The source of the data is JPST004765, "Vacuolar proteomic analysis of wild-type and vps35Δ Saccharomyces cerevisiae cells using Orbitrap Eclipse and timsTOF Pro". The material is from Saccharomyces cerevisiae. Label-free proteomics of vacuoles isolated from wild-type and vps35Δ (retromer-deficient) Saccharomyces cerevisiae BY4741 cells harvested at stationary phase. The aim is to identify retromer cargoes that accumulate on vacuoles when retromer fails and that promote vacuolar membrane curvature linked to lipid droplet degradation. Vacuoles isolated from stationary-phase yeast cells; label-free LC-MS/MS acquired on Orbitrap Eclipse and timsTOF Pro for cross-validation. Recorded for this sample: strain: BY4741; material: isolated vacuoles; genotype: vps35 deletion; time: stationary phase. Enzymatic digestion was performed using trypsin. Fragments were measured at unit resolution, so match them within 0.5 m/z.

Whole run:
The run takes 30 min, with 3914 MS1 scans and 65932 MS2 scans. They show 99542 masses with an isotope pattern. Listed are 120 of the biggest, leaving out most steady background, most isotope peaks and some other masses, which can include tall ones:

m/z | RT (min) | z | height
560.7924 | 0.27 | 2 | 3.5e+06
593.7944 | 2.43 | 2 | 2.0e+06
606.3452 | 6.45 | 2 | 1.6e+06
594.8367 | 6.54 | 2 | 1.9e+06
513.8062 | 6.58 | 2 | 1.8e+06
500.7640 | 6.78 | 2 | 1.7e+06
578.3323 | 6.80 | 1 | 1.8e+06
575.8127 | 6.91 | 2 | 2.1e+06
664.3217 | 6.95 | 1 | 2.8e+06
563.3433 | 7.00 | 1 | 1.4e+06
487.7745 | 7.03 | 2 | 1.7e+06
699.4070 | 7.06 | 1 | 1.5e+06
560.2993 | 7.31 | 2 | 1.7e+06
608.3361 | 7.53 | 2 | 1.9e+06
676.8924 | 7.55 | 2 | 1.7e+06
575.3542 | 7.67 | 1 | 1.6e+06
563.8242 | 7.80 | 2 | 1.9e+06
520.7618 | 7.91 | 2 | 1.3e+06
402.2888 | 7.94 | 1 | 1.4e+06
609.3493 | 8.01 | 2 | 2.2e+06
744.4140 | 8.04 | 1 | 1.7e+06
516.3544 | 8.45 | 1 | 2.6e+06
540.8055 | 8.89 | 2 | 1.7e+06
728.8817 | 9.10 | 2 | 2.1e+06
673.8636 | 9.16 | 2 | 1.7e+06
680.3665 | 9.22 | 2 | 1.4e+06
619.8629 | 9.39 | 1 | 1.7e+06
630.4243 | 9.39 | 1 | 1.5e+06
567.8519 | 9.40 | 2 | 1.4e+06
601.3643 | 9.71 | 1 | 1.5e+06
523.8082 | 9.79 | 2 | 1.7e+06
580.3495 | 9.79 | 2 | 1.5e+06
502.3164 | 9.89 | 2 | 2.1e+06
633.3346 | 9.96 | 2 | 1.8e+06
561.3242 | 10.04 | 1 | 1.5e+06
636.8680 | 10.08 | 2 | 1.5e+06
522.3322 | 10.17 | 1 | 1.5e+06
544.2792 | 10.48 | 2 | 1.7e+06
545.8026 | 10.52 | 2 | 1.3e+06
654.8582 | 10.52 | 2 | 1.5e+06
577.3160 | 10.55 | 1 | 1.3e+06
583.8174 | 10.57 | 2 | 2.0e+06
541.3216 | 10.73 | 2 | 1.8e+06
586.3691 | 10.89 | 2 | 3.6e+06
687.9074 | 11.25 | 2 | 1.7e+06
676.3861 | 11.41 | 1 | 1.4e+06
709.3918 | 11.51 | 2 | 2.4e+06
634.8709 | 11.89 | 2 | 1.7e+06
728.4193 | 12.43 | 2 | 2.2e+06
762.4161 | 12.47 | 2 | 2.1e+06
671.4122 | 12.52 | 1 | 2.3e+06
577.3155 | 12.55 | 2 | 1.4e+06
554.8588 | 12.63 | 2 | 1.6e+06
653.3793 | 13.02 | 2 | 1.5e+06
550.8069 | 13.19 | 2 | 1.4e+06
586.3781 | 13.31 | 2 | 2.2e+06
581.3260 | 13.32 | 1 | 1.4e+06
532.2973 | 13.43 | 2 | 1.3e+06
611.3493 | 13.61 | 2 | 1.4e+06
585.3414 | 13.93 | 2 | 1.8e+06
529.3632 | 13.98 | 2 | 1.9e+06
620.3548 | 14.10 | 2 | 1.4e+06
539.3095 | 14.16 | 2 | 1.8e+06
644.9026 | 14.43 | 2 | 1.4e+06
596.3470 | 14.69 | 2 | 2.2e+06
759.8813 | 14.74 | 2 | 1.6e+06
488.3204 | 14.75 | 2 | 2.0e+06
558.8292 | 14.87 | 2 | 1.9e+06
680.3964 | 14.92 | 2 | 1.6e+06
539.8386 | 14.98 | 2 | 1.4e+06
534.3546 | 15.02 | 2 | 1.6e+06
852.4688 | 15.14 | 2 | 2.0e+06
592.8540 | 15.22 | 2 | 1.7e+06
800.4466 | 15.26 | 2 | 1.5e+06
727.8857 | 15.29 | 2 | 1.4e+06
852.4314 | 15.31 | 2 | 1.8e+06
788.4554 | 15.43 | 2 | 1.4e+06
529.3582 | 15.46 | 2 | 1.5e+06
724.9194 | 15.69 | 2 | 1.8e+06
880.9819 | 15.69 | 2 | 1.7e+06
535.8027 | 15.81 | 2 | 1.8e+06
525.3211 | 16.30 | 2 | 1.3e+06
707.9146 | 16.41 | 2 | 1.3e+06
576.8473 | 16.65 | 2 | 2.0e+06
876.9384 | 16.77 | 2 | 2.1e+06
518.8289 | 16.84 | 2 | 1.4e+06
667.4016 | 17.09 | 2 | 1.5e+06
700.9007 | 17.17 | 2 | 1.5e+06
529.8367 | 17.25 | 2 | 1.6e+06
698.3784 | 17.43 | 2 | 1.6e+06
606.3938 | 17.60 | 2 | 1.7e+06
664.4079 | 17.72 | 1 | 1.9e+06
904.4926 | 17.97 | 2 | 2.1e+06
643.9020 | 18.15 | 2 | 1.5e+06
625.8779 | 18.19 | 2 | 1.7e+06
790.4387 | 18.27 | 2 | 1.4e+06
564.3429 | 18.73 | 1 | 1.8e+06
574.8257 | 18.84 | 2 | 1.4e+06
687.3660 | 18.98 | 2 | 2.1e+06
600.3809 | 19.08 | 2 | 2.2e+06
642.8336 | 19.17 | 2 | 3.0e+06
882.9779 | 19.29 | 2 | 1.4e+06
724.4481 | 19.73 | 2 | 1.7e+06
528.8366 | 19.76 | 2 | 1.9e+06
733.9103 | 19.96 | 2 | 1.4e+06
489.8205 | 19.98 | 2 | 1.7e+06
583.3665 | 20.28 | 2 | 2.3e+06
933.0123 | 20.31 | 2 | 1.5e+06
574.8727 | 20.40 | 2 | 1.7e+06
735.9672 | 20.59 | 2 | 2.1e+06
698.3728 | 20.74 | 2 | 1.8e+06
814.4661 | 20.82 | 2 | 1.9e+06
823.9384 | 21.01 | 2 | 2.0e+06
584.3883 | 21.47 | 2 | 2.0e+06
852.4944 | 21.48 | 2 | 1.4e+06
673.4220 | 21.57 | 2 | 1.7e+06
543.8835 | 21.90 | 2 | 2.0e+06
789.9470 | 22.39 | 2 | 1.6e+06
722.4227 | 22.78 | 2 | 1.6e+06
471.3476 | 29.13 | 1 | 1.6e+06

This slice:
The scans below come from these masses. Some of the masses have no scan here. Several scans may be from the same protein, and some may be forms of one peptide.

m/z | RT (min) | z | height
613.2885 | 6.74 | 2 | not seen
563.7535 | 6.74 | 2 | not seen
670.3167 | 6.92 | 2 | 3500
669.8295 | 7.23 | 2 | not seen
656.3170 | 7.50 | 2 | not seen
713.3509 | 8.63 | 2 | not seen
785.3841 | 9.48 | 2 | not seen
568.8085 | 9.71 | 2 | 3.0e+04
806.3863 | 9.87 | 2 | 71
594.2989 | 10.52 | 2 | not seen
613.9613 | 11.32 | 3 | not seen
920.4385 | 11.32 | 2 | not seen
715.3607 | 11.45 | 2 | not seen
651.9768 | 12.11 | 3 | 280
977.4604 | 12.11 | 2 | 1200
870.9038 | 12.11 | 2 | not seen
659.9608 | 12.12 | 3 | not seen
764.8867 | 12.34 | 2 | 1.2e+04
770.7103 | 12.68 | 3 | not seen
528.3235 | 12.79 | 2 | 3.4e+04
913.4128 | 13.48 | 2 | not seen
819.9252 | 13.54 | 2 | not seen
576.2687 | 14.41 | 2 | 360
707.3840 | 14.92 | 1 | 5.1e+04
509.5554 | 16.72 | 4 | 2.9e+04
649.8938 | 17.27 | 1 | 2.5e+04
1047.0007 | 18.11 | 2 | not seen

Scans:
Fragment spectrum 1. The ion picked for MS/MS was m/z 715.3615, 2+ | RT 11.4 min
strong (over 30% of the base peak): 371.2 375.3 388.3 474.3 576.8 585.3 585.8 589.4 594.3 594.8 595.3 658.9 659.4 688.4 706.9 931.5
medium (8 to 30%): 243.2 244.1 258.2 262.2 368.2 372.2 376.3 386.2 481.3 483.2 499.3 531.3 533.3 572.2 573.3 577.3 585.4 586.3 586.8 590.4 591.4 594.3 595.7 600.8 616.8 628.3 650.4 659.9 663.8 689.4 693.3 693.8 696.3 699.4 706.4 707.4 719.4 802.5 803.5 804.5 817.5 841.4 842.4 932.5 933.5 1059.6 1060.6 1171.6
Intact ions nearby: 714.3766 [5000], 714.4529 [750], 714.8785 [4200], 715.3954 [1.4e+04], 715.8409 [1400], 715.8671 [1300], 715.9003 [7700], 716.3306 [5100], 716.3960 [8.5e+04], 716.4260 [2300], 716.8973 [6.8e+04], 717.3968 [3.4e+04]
Peptide matches:
- IEQQENVDVIDK 0.99
Annotation: y5 = 589.4, y10++ = 594.3, y6 = 688.4, y4 = 474.3, b3 = 371.2, y3 = 375.3, y11++ = 658.9, y8 = 931.5, y7 = 802.5, b7 = 841.4, y5 M+1 = 590.4, b2 = 243.2, y2 = 262.2, b4 = 499.3, y8 M+1 = 932.5, b5 = 628.3, y9 = 1059.6, b4-H2O = 481.3, p-H2O++ = 706.4, y6 M+1 = 689.4, y3 M+1 = 376.3, b7 M+1 = 842.4

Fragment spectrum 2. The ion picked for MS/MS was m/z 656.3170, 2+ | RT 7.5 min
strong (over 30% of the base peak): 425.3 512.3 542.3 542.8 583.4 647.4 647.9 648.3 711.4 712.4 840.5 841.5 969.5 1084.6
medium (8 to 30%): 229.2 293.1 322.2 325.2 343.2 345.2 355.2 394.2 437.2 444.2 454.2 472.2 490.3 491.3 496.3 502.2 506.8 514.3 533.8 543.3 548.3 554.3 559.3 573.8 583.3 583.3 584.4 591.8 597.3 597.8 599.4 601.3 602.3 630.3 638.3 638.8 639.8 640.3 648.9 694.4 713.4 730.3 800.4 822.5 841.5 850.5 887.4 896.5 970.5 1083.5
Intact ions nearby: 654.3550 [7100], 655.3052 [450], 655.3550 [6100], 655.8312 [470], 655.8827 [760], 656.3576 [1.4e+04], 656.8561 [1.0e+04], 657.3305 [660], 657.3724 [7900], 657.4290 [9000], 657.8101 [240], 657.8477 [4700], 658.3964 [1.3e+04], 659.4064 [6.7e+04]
Peptide matches:
- EVNEEQASHLR 0.99
Annotation: p-H2O++ = 647.4, y6 = 711.4, y9++ = 542.3, y7 = 840.5, y4 = 512.3, y5 = 583.4, y8 = 969.5, y3 = 425.3, y6 M+1 = 712.4, y9 = 1083.5, b3 = 343.2, b4-H2O = 454.2, y8 M+1 = 970.5, y10++ = 591.8, y6-NH3 = 694.4, b3-H2O = 325.2, b5 = 601.3, b7 = 800.4, y7 M+1 = 841.5, b4 = 472.2, a4 = 444.2, y5 M+1 = 584.4, b8 = 887.4, b2 = 229.2, y7-H2O = 822.5

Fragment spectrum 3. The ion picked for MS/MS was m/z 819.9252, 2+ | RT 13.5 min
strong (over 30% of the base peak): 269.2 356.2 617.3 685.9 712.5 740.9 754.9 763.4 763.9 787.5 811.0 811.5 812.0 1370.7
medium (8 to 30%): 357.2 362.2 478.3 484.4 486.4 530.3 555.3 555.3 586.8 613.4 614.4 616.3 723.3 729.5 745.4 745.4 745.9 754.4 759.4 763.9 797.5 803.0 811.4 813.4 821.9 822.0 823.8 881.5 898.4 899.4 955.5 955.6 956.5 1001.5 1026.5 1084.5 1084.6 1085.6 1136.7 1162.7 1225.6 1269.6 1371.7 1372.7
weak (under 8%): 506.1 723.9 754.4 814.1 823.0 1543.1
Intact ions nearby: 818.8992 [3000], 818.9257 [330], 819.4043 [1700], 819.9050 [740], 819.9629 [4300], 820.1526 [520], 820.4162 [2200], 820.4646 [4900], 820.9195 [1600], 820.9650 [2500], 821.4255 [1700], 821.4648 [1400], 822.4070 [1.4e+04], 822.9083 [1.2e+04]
Peptide matches:
- RLLTEVNEEQASHL 0.99
Annotation: p-H2O++ = 811.0, b6 = 712.5, b12 = 1370.7, y3 = 356.2, y2 = 269.2, b13++ = 754.4, b8 = 955.5, y5 = 555.3, b12 M+1 = 1371.7, b8++ = 478.3, b5 = 613.4, b4 = 484.4, y9 = 1026.5, y7 = 813.4, b9 = 1084.5

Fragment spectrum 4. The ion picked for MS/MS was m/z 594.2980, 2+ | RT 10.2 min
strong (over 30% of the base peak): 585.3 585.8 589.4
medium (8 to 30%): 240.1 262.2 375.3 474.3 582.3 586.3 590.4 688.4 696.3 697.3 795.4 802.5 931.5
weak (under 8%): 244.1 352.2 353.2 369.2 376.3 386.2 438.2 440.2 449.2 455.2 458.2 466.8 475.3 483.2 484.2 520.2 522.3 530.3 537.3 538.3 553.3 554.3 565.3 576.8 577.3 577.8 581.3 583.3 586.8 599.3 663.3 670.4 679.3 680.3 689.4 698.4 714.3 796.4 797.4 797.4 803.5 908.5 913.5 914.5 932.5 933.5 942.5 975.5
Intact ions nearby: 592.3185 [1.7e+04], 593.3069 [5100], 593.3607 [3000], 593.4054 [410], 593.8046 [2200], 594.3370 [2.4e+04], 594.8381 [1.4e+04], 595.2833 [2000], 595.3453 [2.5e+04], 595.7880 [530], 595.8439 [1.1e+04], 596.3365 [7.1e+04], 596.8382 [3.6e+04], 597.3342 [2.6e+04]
Against scan 1, the neutral mass is about 242.13 Da lighter. Shared peaks include that scan's y2, y3, y4, y5, y6, y7 and y8. Moved by the same mass: that scan's b5 to 386.2 (b3 here), b7 to 599.3 (b5 here).
Peptide matches:
- QQENVDVIDK 0.99
Annotation: p-H2O++ = 585.3, y5 = 589.4, y8 = 931.5, y6 = 688.4, y4 = 474.3, y5 M+1 = 590.4, y3 = 375.3, b6-H2O = 696.3, y7 = 802.5, b5-NH3 = 582.3, y2 = 262.2, b7-H2O = 795.4, b2-NH3 = 240.1, b4-NH3 = 483.2, y7 M+1 = 803.5, y8 M+1 = 932.5, b5 = 599.3, y4 M+1 = 475.3, b3 = 386.2, b3-NH3 = 369.2, b5-NH3 M+1 = 583.3, y3 M+1 = 376.3, y8-NH3 = 914.5, b5-H2O = 581.3, b6 = 714.3, y6 M+1 = 689.4, y9++ = 530.3, y2-H2O = 244.1, y6-H2O = 670.4, y8-H2O = 913.5, b8-H2O = 908.5

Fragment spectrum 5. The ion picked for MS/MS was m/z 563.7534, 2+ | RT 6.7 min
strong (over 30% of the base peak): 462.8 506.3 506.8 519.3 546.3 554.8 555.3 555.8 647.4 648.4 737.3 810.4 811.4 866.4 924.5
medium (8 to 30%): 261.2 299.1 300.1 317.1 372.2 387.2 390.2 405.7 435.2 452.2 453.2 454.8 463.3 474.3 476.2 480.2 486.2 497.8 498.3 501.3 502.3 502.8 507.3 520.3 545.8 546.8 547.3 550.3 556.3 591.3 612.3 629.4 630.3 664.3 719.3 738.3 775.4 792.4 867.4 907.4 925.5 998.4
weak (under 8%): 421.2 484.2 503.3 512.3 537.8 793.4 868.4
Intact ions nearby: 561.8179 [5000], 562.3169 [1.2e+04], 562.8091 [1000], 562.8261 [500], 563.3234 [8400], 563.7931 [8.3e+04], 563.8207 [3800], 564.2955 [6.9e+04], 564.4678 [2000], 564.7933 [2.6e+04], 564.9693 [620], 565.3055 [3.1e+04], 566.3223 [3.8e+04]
Peptide matches:
- DSNYKEENK 0.99
Annotation: y5 = 647.4, y8++ = 506.3, y4 = 519.3, y6 = 810.4, p-H2O++ = 554.8, y7++ = 462.8, b7 = 866.4, b6 = 737.3, y5 M+1 = 648.4, y7 = 924.5, y6 M+1 = 811.4, y2 = 261.2, y4-H2O = 501.3, y5-NH3 = 630.3, y3 = 390.2, b3 = 317.1, b7 M+1 = 867.4, b3-H2O = 299.1, y7-NH3 = 907.4, b4 = 480.2, y5-H2O = 629.4, a4 = 452.2, y3-H2O = 372.2, y4 M+1 = 520.3, y7 M+1 = 925.5, b6 M+1 = 738.3, y6++ = 405.7, b6-H2O = 719.3, y6-H2O = 792.4, b5-NH3 = 591.3

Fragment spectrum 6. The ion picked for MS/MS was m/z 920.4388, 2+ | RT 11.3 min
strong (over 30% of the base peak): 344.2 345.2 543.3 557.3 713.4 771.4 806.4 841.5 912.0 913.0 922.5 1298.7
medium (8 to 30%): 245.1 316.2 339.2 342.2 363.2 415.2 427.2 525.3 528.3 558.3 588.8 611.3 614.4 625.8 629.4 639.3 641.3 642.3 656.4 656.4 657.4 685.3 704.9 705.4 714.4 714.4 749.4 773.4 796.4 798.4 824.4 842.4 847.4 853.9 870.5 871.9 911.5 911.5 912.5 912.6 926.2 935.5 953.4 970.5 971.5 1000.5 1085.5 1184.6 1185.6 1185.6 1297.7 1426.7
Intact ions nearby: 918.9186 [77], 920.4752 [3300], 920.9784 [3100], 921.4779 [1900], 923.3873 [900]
Peptide matches:
- VEDAQLDVEQGVGHTDK 0.99
Annotation: b5 = 543.3, y5 = 557.3, y7 = 713.4, y15++ = 806.4, y8 = 841.5, b3 = 344.2, b7 = 771.4, a9 = 971.5, y7 M+1 = 714.4, b6-NH3 or y6-NH3 = 639.3, b16++ = 847.4, y9-NH3 = 953.4, y3 = 363.2, b5-H2O = 525.3, y5 M+1 = 558.3, y9 = 970.5, b6 or y6 = 656.4, b4 = 415.2, a3 = 316.2, b8 = 870.5, y12 = 1297.7, y2-NH3 = 245.1, y8 M+1 = 842.4, p-H2O++ = 911.5, y11 or b11 = 1184.6, y8-NH3 = 824.4

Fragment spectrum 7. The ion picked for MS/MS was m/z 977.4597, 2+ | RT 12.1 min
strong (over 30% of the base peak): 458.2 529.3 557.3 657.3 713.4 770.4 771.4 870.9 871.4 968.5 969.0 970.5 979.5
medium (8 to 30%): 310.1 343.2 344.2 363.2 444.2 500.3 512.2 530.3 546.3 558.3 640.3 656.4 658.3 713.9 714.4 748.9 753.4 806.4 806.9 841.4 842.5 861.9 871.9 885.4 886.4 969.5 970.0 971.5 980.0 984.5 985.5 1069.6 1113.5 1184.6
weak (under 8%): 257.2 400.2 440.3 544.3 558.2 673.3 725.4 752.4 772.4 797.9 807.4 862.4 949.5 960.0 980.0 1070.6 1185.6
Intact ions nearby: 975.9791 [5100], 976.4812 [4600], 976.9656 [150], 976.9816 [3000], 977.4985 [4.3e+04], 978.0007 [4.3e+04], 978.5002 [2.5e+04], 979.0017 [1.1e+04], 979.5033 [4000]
Relative to scan 6, the neutral mass is about 114.04 Da heavier. Shared peaks include scan 6's y3, y5, y7, y8, y9 and y15++. Moved by the same mass: that scan's b3 to 458.2 (b4 here), b4 to 529.3 (b5 here), b5 to 657.3 (b6 here), b7 to 885.4 (b8 here), b8 to 984.5 (b9 here).
Peptide matches:
- NVEDAQLDVEQGVGHTDK 0.99
Annotation: b6 = 657.3, y5 = 557.3, y9 = 970.5, b7 = 770.4, b5 = 529.3, y7 = 713.4, b4 = 458.2, p-H2O++ = 968.5, y16++ = 870.9, y11 = 1184.6, b3 = 343.2, y15++ = 806.4, y8 = 841.4, b6 M+1 = 658.3, b5 M+1 = 530.3, y4 = 500.3, b8 = 885.4, b9 = 984.5, b7-NH3 = 753.4, y6 = 656.4, y3 = 363.2, y9 M+1 = 971.5, b9 M+1 = 985.5, y14++ = 748.9, y8 M+1 = 842.5, b6-NH3 = 640.3, b5-NH3 = 512.2, y10 = 1069.6, b10 = 1113.5, b7-H2O = 752.4, y5 M+1 = 558.2, y11 M+1 = 1185.6, b4-H2O = 440.3

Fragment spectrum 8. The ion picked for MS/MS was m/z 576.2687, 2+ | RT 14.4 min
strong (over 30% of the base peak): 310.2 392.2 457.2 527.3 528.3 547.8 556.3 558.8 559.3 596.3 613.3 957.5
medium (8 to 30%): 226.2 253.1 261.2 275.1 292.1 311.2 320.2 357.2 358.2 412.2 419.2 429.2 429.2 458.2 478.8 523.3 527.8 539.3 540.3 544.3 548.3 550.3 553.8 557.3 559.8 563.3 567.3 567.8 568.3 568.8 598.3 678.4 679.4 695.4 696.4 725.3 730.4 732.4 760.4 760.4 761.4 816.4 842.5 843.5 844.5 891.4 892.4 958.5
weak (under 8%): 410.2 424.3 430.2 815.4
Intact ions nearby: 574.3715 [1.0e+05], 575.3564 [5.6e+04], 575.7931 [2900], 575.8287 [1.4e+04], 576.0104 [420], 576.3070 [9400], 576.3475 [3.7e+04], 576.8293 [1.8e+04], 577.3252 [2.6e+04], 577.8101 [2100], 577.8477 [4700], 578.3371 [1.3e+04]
Peptide matches:
- GHDFVGFMNK 0.99
Annotation: y5 = 596.3, b5 = 556.3, b3 = 310.2, y8 = 957.5, y3 = 392.2, b6 = 613.3, b4 = 457.2, y9++ = 547.8, b7 = 760.4, y2 = 261.2, p-H2O++ = 567.3, y4 = 539.3, y8 M+1 = 958.5, a7 = 732.4, b3-H2O = 292.1, b8 = 891.4, a4 = 429.2, b5 M+1 = 557.3, y6 = 695.4, y6-NH3 = 678.4, y7 = 842.5, b4 M+1 = 458.2

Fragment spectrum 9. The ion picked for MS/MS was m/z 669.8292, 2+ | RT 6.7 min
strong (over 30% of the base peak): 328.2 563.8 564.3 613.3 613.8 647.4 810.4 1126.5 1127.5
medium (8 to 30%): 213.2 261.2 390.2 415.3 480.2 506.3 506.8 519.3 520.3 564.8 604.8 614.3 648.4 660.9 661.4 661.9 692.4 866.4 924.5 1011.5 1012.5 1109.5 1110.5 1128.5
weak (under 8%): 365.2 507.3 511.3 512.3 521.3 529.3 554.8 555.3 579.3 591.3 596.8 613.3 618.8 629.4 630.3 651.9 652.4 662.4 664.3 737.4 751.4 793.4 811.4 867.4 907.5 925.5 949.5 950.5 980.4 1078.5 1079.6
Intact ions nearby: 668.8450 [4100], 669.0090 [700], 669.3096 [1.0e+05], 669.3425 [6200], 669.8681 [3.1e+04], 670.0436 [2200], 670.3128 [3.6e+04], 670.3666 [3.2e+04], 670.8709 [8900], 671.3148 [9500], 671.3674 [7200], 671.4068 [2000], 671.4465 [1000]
Relative to scan 5, the neutral mass is about 212.15 Da heavier. Shared peaks include scan 5's y2, y3, y4, y5, y6, y7 and y8++. Shifted by that mass: that scan's b3 to 529.3 (b5 here), b4 to 692.4 (b6 here), b6 to 949.5 (b8 here), b7 to 1078.5 (b9 here).
Peptide matches:
- IVDSNYKEENK 0.99
Annotation: y10++ = 613.3, y9++ = 563.8, y9 = 1126.5, y5 = 647.4, y9 M+1 = 1127.5, y6 = 810.4, b3 = 328.2, y4 = 519.3, y8++ = 506.3, y7 = 924.5, y8 = 1011.5, p-H2O++ = 660.9, y8 M+1 = 1012.5, y9-NH3 = 1109.5, y3 = 390.2, y4 M+1 = 520.3, y5 M+1 = 648.4, b6 = 692.4, y2 = 261.2, y9-NH3 M+1 = 1110.5, b4 = 415.3, b2 = 213.2, b5-H2O = 511.3, y5-NH3 = 630.3, b5 = 529.3, y6 M+1 = 811.4, b8 = 949.5, y7-NH3 = 907.5, a6 = 664.3, y7 M+1 = 925.5, y5-H2O = 629.4, y6-NH3 = 793.4, b9 = 1078.5

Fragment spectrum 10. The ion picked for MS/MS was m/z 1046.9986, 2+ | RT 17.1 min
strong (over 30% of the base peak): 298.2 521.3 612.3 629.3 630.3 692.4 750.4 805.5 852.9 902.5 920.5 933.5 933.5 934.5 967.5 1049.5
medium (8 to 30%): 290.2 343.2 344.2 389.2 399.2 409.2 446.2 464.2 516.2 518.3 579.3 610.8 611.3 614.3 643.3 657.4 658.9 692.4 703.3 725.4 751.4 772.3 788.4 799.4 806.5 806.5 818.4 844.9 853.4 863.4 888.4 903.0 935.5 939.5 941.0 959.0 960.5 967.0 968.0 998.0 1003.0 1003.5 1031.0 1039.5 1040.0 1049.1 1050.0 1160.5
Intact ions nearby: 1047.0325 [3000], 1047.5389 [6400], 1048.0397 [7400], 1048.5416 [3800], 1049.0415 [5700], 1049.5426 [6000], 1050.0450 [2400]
Peptide matches:
- RQYMIIQPEATEDEVEAA 0.99
Annotation: y9 = 934.5, b7 = 933.5, b6 = 805.5, b14++ = 852.9, b15++ = 902.5, b5 = 692.4, b6 M+1 = 806.5, b4 = 579.3, y11 = 1160.5, y9 M+1 = 935.5, y5 = 518.3, b6-NH3 = 788.4, y4 = 389.2, y3 = 290.2, y8 = 863.4

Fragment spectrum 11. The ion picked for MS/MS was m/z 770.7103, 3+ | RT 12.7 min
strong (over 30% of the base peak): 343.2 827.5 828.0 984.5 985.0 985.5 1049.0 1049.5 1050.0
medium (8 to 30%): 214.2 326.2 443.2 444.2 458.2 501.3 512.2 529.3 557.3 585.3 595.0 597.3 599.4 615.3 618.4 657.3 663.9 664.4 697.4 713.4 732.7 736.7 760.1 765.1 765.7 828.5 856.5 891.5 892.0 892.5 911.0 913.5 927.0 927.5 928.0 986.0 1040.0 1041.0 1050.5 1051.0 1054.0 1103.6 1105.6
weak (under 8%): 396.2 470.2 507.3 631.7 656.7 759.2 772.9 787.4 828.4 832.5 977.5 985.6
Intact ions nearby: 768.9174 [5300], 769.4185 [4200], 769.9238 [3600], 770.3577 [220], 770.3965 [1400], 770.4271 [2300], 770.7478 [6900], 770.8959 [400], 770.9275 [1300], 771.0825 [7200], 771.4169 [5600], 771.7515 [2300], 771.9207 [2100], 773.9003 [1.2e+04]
Relative to scan 7, this peptide measures about 356.20 Da heavier. Recurring here: that scan's b3, b4, b5 and b6. Moved by the same mass, divided by the ion's charge: scan 7's y4 to 856.5 (y7 here), y5 to 913.5 (y8 here), y14++ to 927.0 (y17++ here), y16++ to 1049.0 (y19++ here).
Peptide matches:
- NVEDAQLDVEQGVGHTDK(cm)AVK 0.65
- NVEDAQLDVEQGVGHTDKAVK(cm) 0.05
Localization is not certain.
Annotation for the leading candidate: y19++ = 1049.0, y15++ = 827.5, b9 or y18++ = 984.5, b3 = 343.2, y13++ = 713.4, b2 = 214.2, y16++ = 891.5, y8 = 913.5, p-H2O+++ = 765.1, b4 = 458.2, y17++ = 927.0, b6 = 657.3, y12++ = 663.9, b5-NH3 = 512.2, b10++ = 557.3, b3-NH3 = 326.2, y11++ = 599.4, y12+++ or b8++ = 443.2, a5 = 501.3, y7 = 856.5, b5 = 529.3, y19-H2O++ = 1040.0, y5 = 618.4, y16+++ = 595.0, b15-H2O++ = 787.4, y18+++ = 656.7

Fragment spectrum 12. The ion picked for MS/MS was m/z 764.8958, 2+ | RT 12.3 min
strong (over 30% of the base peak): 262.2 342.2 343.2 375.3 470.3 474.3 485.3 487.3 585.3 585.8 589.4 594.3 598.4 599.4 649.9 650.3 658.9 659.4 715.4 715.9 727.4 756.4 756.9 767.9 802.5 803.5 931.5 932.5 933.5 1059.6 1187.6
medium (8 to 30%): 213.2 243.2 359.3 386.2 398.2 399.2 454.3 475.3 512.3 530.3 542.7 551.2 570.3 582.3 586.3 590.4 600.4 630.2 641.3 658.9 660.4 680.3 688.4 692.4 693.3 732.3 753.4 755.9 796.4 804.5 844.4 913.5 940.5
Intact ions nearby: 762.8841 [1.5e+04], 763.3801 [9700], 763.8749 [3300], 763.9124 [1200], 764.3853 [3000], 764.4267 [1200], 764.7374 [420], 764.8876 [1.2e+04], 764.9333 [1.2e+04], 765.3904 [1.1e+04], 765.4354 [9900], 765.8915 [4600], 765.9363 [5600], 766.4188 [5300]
Relative to scan 1, the neutral mass is about 99.07 Da heavier. Shared peaks include that scan's y4, y5, y6, y7, y8, y9, y10++ and y11++. Shifted by that mass: scan 1's b2 to 342.2 (b3 here), b3 to 470.3 (b4 here), b4 to 598.4 (b5 here), b5 to 727.4 (b6 here), b7 to 940.5 (b8 here).
Peptide matches:
- VIEQQENVDVIDK 0.99
Annotation: y7 = 802.5, y11++ = 658.9, y5 = 589.4, y10++ = 594.3, y8 = 931.5, b6 = 727.4, y4 = 474.3, y3 = 375.3, y9 = 1059.6, b4 = 470.3, y10 = 1187.6, b5 = 598.4, y2 = 262.2, y7 M+1 = 803.5, y8 M+1 = 932.5, b3 = 342.2, y12++ = 715.4, y6 = 688.4, y4 M+1 = 475.3, b8 = 940.5, y5 M+1 = 590.4, y8-H2O = 913.5, p-H2O++ = 755.9, y9++ = 530.3, b2 = 213.2, a5 = 570.3

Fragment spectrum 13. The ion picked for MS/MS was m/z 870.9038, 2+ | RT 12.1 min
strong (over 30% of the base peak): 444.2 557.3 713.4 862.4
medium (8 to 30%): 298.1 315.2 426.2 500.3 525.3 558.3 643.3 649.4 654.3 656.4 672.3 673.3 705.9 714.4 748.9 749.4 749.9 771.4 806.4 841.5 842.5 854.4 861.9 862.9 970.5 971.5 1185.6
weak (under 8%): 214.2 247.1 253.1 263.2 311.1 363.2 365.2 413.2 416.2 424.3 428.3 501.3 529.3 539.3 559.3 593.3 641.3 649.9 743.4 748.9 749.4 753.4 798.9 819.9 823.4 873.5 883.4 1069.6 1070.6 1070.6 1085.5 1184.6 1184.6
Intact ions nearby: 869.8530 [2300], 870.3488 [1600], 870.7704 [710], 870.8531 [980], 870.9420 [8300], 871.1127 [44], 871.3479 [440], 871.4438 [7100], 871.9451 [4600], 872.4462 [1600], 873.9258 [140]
Compared with scan 6, the neutral mass is about 99.07 Da lighter. Recurring here: scan 6's y3, y7, y8, y9 and y15++. Moved by the same mass: that scan's b5 to 444.2 (b4 here), b7 to 672.3 (b6 here), b8 to 771.4 (b7 here).
Peptide matches:
- EDAQLDVEQGVGHTDK 0.99
Annotation: y5 or b5 = 557.3, y7 = 713.4, b4 = 444.2, p-H2O++ = 861.9, y8 = 841.5, y7 M+1 = 714.4, b6 = 672.3, y14++ = 748.9, b6-H2O = 654.3, y9 = 970.5, b7 = 771.4, b3-H2O = 298.1, y8 M+1 = 842.5, b4-H2O = 426.2, b6 M+1 = 673.3, y4 = 500.3, y15++ = 806.4, y6 = 656.4, y12++ = 649.4, y9 M+1 = 971.5, y10 = 1069.6, a7 = 743.4, a5 = 529.3, y3 = 363.2, b10 = 1085.5, y8-H2O = 823.4, y10 M+1 = 1070.6, b7-H2O = 753.4, b8-NH3 = 883.4, a4 = 416.2

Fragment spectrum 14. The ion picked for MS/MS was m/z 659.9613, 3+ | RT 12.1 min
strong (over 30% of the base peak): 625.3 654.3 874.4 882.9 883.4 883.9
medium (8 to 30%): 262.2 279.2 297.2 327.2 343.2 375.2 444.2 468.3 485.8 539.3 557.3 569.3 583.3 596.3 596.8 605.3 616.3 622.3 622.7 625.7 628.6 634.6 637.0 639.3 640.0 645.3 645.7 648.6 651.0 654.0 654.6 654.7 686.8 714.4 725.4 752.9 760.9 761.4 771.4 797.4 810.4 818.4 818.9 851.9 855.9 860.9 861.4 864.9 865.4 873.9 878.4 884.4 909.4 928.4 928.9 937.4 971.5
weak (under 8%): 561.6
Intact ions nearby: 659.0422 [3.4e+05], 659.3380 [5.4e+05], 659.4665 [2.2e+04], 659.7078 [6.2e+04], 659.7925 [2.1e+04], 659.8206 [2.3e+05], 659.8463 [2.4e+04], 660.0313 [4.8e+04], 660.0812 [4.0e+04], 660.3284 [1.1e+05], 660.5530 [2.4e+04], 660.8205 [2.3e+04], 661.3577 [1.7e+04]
Peptide matches:
- NVEDAQLDVEQGVGHTDK with an aluminium ion in place of three protons (+23.958 Da); the site is not settled 0.40
Annotation: y16++ = 882.9, p-H2O+++ = 654.3, y14++ = 760.9, y9++ = 485.8, y15++ = 818.4, b10++ = 569.3, y13++ = 725.4, b3 = 343.2, b6-H2O or y6-NH3 = 639.3, y2 = 262.2, y5 = 557.3, b8 = 909.4

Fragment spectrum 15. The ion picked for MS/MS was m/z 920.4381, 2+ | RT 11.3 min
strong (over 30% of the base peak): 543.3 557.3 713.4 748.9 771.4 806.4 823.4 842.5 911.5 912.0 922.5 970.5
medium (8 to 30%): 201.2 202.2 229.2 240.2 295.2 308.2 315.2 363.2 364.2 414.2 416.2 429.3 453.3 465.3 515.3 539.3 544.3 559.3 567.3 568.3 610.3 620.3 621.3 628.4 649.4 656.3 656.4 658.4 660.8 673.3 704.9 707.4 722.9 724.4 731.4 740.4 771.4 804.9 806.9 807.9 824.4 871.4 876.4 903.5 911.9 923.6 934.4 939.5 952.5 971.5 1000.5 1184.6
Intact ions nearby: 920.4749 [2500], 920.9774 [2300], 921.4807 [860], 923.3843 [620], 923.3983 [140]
Same precursor as scan 6 and at about the same time. The peaks in common include that scan's b5, b7, y3, y5, y7, y9 and y15++.
Peptide matches:
- VEDAQLDVEQGVGHTDK 0.99
Annotation: y7 = 713.4, y5 = 557.3, b5 = 543.3, b7 = 771.4, y15++ = 806.4, p-H2O++ = 911.5, y9 = 970.5, y14++ = 748.9, y9 M+1 = 971.5, a5 = 515.3, y12++ = 649.4, b2 = 229.2, y5-H2O = 539.3, y3 = 363.2, y11 or b11 = 1184.6, a2 = 201.2, a6 = 628.4, y6 or b6 = 656.3, b5 M+1 = 544.3, y9-H2O = 952.5

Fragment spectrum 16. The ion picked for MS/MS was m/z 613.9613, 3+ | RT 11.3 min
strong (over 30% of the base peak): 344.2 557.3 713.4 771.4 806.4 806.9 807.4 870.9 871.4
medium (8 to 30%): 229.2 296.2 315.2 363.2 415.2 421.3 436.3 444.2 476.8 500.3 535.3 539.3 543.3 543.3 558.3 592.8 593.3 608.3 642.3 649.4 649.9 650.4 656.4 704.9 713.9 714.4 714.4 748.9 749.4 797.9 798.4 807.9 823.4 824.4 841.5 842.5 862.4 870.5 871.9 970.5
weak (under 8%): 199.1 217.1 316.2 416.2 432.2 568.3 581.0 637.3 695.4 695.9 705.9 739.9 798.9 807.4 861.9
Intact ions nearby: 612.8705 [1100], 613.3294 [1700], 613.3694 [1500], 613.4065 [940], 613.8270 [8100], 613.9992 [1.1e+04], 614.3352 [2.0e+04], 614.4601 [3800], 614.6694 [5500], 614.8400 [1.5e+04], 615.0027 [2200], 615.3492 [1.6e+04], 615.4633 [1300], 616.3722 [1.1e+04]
Same neutral mass as scan 15, in a different charge state and at about the same time. Recurring here: scan 15's b7, y3, y5, y7, y9, y12++, y14++ and y15++.
Peptide matches:
- VEDAQLDVEQGVGHTDK 0.99
Annotation: y15++ = 806.4, y7 = 713.4, y16++ = 870.9, b3 = 344.2, y5 = 557.3, b7 = 771.4, y14++ = 748.9, y11++ or b11++ = 592.8, b2 = 229.2, y12++ = 649.4, y8 = 841.5, y6 or b6 = 656.4, b5 = 543.3, y8-H2O = 823.4, y3 = 363.2, b4 = 415.2, y10++ = 535.3, y5 M+1 = 558.3, y4 = 500.3, b8 = 870.5, y9 = 970.5, p-H2O+++ = 608.3, b12++ = 642.3, y8++ = 421.3, y5-H2O = 539.3, y8 M+1 = 842.5, y16-H2O++ = 861.9, y16+++ = 581.0, y7-H2O = 695.4

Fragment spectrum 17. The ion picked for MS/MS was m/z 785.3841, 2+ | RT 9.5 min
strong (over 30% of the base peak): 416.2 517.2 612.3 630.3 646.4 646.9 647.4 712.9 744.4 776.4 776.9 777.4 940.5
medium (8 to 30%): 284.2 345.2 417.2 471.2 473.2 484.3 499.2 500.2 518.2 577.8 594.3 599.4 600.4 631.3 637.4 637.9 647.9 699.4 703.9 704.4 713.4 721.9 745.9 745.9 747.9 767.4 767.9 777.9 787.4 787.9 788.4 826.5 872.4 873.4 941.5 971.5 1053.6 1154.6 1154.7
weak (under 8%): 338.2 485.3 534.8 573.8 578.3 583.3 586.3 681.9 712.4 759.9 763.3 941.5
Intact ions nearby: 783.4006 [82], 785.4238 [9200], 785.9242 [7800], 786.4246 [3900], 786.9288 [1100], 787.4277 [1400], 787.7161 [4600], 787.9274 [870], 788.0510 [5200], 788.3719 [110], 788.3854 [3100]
Peptide matches:
- YDHTINQVDSLHK 0.99
Annotation: y11++ = 646.4, p-H2O++ = 776.4, b3 = 416.2, b4 = 517.2, y8 = 940.5, b6 = 744.4, b5-H2O = 612.3, b5 = 630.3, b4-H2O = 499.2, y5 = 599.4, y4 = 484.3, b7 = 872.4, b4 M+1 = 518.2, b3 M+1 = 417.2, b7 M+1 = 873.4, y7 = 826.5, y2 = 284.2, y10++ = 577.8, y10 = 1154.7, b8 = 971.5, y5 M+1 = 600.4, y9 = 1053.6, b4-H2O M+1 = 500.2, y8 M+1 = 941.5, y4 M+1 = 485.3, b12++ = 712.4, b9-H2O++ = 534.8

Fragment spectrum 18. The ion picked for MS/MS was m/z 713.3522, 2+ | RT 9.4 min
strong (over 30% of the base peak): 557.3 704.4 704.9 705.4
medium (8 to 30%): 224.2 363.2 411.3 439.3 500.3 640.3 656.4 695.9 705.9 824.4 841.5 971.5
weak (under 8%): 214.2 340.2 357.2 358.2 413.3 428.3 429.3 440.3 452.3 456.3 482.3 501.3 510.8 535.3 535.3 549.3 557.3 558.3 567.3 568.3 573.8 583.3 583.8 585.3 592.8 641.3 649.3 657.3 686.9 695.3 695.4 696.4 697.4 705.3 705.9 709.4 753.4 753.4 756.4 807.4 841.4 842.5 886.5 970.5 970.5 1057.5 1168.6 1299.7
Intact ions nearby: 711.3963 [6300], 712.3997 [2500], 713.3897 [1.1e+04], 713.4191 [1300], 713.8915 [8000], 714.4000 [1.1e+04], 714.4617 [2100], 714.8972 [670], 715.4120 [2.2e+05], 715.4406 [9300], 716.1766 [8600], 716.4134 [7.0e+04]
Compared with scan 13, the neutral mass is about 315.10 Da lighter. The peaks in common include that scan's y3, y4, y6, y8, y9 and y12++. Moved by the same mass: scan 13's b6 to 357.2 (b3 here), b7 to 456.3 (b4 here).
Peptide matches:
- QLDVEQGVGHTDK 0.99
Annotation: p-H2O++ = 704.4, y5 = 557.3, b2-H2O = 224.2, y4 = 500.3, y6 = 656.4, b4-NH3 = 439.3, y8 = 841.5, y8-NH3 = 824.4, b12++ or y12-H2O++ = 640.3, y3 = 363.2, b4 = 456.3, b3-NH3 = 340.2, b7-NH3 = 753.4, b5-H2O = 567.3, b5 = 585.3, y8 M+1 = 842.5, y10++ = 535.3, y6 M+1 = 657.3, y12++ = 649.3, y11++ = 592.8, y4-H2O = 482.3, b3 = 357.2, y4 M+1 = 501.3, y9 = 970.5, a4 = 428.3, a2 = 214.2

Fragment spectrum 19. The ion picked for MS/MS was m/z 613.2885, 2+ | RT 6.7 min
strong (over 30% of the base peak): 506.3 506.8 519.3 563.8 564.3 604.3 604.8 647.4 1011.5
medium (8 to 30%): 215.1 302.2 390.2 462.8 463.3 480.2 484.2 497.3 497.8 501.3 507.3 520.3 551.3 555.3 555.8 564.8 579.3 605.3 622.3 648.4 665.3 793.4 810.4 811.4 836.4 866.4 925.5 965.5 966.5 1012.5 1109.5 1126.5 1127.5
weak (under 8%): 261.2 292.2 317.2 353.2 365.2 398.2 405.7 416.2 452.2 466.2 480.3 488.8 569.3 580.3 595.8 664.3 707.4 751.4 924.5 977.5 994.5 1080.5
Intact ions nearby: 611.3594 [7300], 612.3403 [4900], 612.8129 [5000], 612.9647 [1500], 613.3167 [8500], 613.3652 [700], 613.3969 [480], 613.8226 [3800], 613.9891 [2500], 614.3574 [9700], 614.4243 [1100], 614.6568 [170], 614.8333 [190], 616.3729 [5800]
Relative to scan 5, the neutral mass is about 99.07 Da heavier. Shared peaks include that scan's y3, y4, y5, y6, y6++, y7, y7++ and y8++. Shifted by that mass: that scan's b3 to 416.2 (b4 here), b4 to 579.3 (b5 here), b6 to 836.4 (b7 here), b7 to 965.5 (b8 here).
Peptide matches:
- VDSNYKEENK 0.99
Annotation: y8++ = 506.3, y9++ = 563.8, y5 = 647.4, y4 = 519.3, p-H2O++ = 604.3, y8 = 1011.5, y6 = 810.4, y9 = 1126.5, b5 = 579.3, a5 = 551.3, y5 M+1 = 648.4, y6 M+1 = 811.4, b8 = 965.5, b2 = 215.1, y4-H2O = 501.3, y3 = 390.2, y8 M+1 = 1012.5, y6-NH3 = 793.4, y4 M+1 = 520.3, y7++ = 462.8, b8 M+1 = 966.5, b7 = 836.4, b3 = 302.2, y9-NH3 = 1109.5, y9 M+1 = 1127.5, b4 = 416.2, y6++ = 405.7, y2 = 261.2, y8-NH3 = 994.5, y7 = 924.5, b6 = 707.4, b4-H2O = 398.2, b5 M+1 = 580.3

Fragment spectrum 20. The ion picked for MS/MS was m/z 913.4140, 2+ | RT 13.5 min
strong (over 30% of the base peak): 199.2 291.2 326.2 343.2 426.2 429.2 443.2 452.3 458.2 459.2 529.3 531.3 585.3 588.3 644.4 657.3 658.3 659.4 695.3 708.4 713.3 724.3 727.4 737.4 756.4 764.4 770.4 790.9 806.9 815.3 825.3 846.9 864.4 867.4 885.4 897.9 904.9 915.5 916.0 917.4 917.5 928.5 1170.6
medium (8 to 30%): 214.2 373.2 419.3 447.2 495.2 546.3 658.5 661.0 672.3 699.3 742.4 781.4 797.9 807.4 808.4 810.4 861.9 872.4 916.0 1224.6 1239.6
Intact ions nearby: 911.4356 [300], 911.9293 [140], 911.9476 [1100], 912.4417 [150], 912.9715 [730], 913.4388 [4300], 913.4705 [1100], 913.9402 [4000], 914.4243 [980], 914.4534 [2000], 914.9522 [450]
Relative to scan 7, the neutral mass is about 128.09 Da lighter. The peaks in common include scan 7's b3, b4, b5, b6, b7 and b8. Shifted by that mass, divided by the ion's charge: scan 7's y5 to 429.2 (y4 here), y7 to 585.3 (y6 here), y8 to 713.3 (y7 here), y16++ to 806.9 (y15++ here).
Peptide matches:
- NVEDAQLDVEQGVGHTD 0.99
Annotation: b5 = 529.3, b7 = 770.4, b6 = 657.3, y7 = 713.3, y4 = 429.2, y15++ = 806.9, y6 = 585.3, b3 = 343.2, b3-NH3 = 326.2, b8 = 885.4, b6 M+1 = 658.3, b8-H2O = 867.4, b4 = 458.2, a7 or y14++ = 742.4, b11-NH3 = 1224.6, y15-H2O++ = 797.9, b2 = 214.2

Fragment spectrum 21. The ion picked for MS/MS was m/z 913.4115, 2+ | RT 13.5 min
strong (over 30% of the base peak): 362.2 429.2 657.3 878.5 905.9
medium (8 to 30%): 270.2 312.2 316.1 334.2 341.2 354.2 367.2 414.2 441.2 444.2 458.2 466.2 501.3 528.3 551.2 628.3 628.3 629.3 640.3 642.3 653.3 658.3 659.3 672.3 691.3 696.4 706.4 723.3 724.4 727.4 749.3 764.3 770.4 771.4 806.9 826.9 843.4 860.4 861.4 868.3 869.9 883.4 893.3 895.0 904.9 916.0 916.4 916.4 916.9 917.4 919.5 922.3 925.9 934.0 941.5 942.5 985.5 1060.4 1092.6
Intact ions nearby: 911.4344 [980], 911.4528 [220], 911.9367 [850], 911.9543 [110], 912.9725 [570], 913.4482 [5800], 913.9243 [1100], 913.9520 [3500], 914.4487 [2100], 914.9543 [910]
The same precursor as scan 20 and at about the same time. The peaks in common include scan 20's b4, b6, b7, y4 and y15++.
Peptide matches:
- NVEDAQLDVEQGVGHTD 0.60
Annotation: y4 = 429.2, b6 = 657.3, b6 M+1 = 658.3, a5 = 501.3, y3-H2O = 354.2, y15++ = 806.9, b6-NH3 = 640.3, y5 = 528.3, b4 = 458.2, y9 = 941.5, b4-NH3 = 441.2, b8-NH3 = 868.3, b7 = 770.4

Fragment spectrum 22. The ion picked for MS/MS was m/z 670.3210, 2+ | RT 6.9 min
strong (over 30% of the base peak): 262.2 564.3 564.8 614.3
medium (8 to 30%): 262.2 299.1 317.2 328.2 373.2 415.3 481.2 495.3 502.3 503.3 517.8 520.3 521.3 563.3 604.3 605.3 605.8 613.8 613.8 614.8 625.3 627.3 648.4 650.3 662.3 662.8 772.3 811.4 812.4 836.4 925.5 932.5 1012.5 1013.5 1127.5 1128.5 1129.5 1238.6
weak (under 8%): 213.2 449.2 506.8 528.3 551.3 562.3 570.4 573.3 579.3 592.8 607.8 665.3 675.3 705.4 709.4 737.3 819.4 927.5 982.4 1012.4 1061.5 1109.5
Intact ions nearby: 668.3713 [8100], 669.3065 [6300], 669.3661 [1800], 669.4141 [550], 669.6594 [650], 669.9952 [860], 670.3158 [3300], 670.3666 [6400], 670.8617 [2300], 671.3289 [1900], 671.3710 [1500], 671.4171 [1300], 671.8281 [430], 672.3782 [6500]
Against scan 9, this peptide measures about 0.98 Da heavier. Recurring here: scan 9's b2, b3, b4, y8++, y9++ and y10++.
Peptide matches:
- IVDSNYKEEN(deam)K 0.95
Annotation: y9++ = 564.3, y2 = 262.2, y9 = 1127.5, y9 M+1 = 1128.5, y10++ = 613.8, y4-H2O = 502.3, y8 = 1012.5, y7 = 925.5, y5 = 648.4, b3 = 328.2, y6 = 811.4, y4 = 520.3, y6 M+1 = 812.4, y3-H2O = 373.2, b8-NH3 = 932.5, b4 = 415.3, y8 M+1 = 1013.5, y8++ = 506.8, b9-NH3 = 1061.5, b2 = 213.2, b6-NH3 = 675.3, y9-H2O = 1109.5

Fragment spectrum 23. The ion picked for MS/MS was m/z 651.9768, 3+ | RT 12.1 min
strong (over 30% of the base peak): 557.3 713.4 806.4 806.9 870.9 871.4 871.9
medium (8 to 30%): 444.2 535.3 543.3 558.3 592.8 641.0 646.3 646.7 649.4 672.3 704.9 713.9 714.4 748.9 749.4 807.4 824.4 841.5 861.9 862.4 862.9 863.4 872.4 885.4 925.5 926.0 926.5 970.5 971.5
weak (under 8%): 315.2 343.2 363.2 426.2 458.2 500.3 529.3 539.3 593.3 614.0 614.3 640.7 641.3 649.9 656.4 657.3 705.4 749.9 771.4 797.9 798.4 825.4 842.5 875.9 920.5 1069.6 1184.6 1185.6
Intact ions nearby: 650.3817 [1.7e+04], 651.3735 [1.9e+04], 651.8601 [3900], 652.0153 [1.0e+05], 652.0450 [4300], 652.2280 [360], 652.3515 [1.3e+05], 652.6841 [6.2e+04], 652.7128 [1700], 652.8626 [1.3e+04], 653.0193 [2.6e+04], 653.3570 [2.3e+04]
Same neutral mass as scan 7, in a different charge state and at about the same time. Shared peaks include scan 7's y7, y8, y9, y10, y11, y14++, y15++ and y16++.
Peptide matches:
- NVEDAQLDVEQGVGHTDK 0.99
Annotation: y16++ = 870.9, y7 = 713.4, y15++ = 806.4, y5 = 557.3, y16-H2O++ = 861.9, y14++ = 748.9, y9 = 970.5, y8 = 841.5, y12++ = 649.4, y9 M+1 = 971.5, y8-NH3 = 824.4, p-H2O+++ = 646.3, y5 M+1 = 558.3, y10++ = 535.3, b8 = 885.4, y11++ = 592.8, y11 = 1184.6, y6 = 656.4, b5 = 529.3, y8 M+1 = 842.5, y5-H2O = 539.3, y10 = 1069.6, y11 M+1 = 1185.6, b3 = 343.2, y3 = 363.2, b4 = 458.2, y8-NH3 M+1 = 825.4, y17++ = 920.5, a3 = 315.2, y4 = 500.3

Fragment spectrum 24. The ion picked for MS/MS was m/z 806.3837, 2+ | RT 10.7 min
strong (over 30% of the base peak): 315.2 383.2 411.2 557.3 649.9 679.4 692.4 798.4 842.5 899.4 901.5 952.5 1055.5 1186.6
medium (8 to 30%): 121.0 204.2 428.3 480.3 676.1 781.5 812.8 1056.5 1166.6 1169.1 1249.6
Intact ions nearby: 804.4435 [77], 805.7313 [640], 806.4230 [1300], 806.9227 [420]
Peptide matches:
- DAQLDVEQGVGHTDK 0.50
Annotation: b3 = 315.2, y5 = 557.3, b4-NH3 = 411.2, b8 = 899.4, b10 = 1055.5, b12 = 1249.6, y11-H2O = 1166.6, b10 M+1 = 1056.5, b4 = 428.3, b13++ = 676.1

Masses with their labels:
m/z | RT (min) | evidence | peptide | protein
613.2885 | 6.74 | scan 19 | VDSNYKEENK | SSO1
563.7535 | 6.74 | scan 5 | DSNYKEENK | SSO1
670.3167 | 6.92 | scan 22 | IVDSNYKEEN(deam)K | SSO1
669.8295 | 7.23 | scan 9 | IVDSNYKEENK | SSO1
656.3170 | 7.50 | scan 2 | EVNEEQASHLR | SSO1
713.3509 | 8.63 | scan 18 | QLDVEQGVGHTDK | SSO1
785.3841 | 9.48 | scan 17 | YDHTINQVDSLHK | SSO1
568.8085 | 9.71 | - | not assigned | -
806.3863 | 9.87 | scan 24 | DAQLDVEQGVGHTDK (only a guess) | SSO1, if the peptide is right
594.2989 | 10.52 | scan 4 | QQENVDVIDK | SSO1 (or a close relative)
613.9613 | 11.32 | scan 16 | VEDAQLDVEQGVGHTDK | SSO1
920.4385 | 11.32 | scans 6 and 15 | VEDAQLDVEQGVGHTDK | SSO1
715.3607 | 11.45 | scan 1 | IEQQENVDVIDK | SSO1 (or a close relative)
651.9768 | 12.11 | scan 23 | NVEDAQLDVEQGVGHTDK | SSO1
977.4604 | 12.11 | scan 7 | NVEDAQLDVEQGVGHTDK | SSO1
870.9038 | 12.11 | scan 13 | EDAQLDVEQGVGHTDK | SSO1
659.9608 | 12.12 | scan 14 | NVEDAQLDVEQGVGHTDK, carrying an aluminium ion in place of three protons (+23.958 Da) at an undetermined site (only a guess) | SSO1, if the peptide is right
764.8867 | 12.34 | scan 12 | VIEQQENVDVIDK | SSO1 (or a close relative)
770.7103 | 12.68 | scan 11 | NVEDAQLDVEQGVGHTDK(cm)AVK (uncertain) | SSO1, if the peptide is right
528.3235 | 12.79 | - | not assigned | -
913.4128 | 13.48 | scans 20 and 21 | NVEDAQLDVEQGVGHTD | SSO1
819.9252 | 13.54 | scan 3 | RLLTEVNEEQASHL | SSO1
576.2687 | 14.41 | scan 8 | GHDFVGFMNK | SSO1
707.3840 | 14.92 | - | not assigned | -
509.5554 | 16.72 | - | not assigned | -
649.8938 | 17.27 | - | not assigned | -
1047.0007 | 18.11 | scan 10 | RQYMIIQPEATEDEVEAA | SSO1

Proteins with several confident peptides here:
- Scans 1, 2, 3, 4, 5, 6, 7, 8, 9, 10, 12, 13, 15, 16, 17, 18, 19, 20, 22 and 23: 16 peptides of Protein SSO1 (SSO1, P32867). These scans cover residues 30-39, 50-77, 131-141, 146-163 and 221-251 of its 290 residues. 3 of the peptides could also come from a close relative. Scans 11, 14, 21 and 24 may belong here too.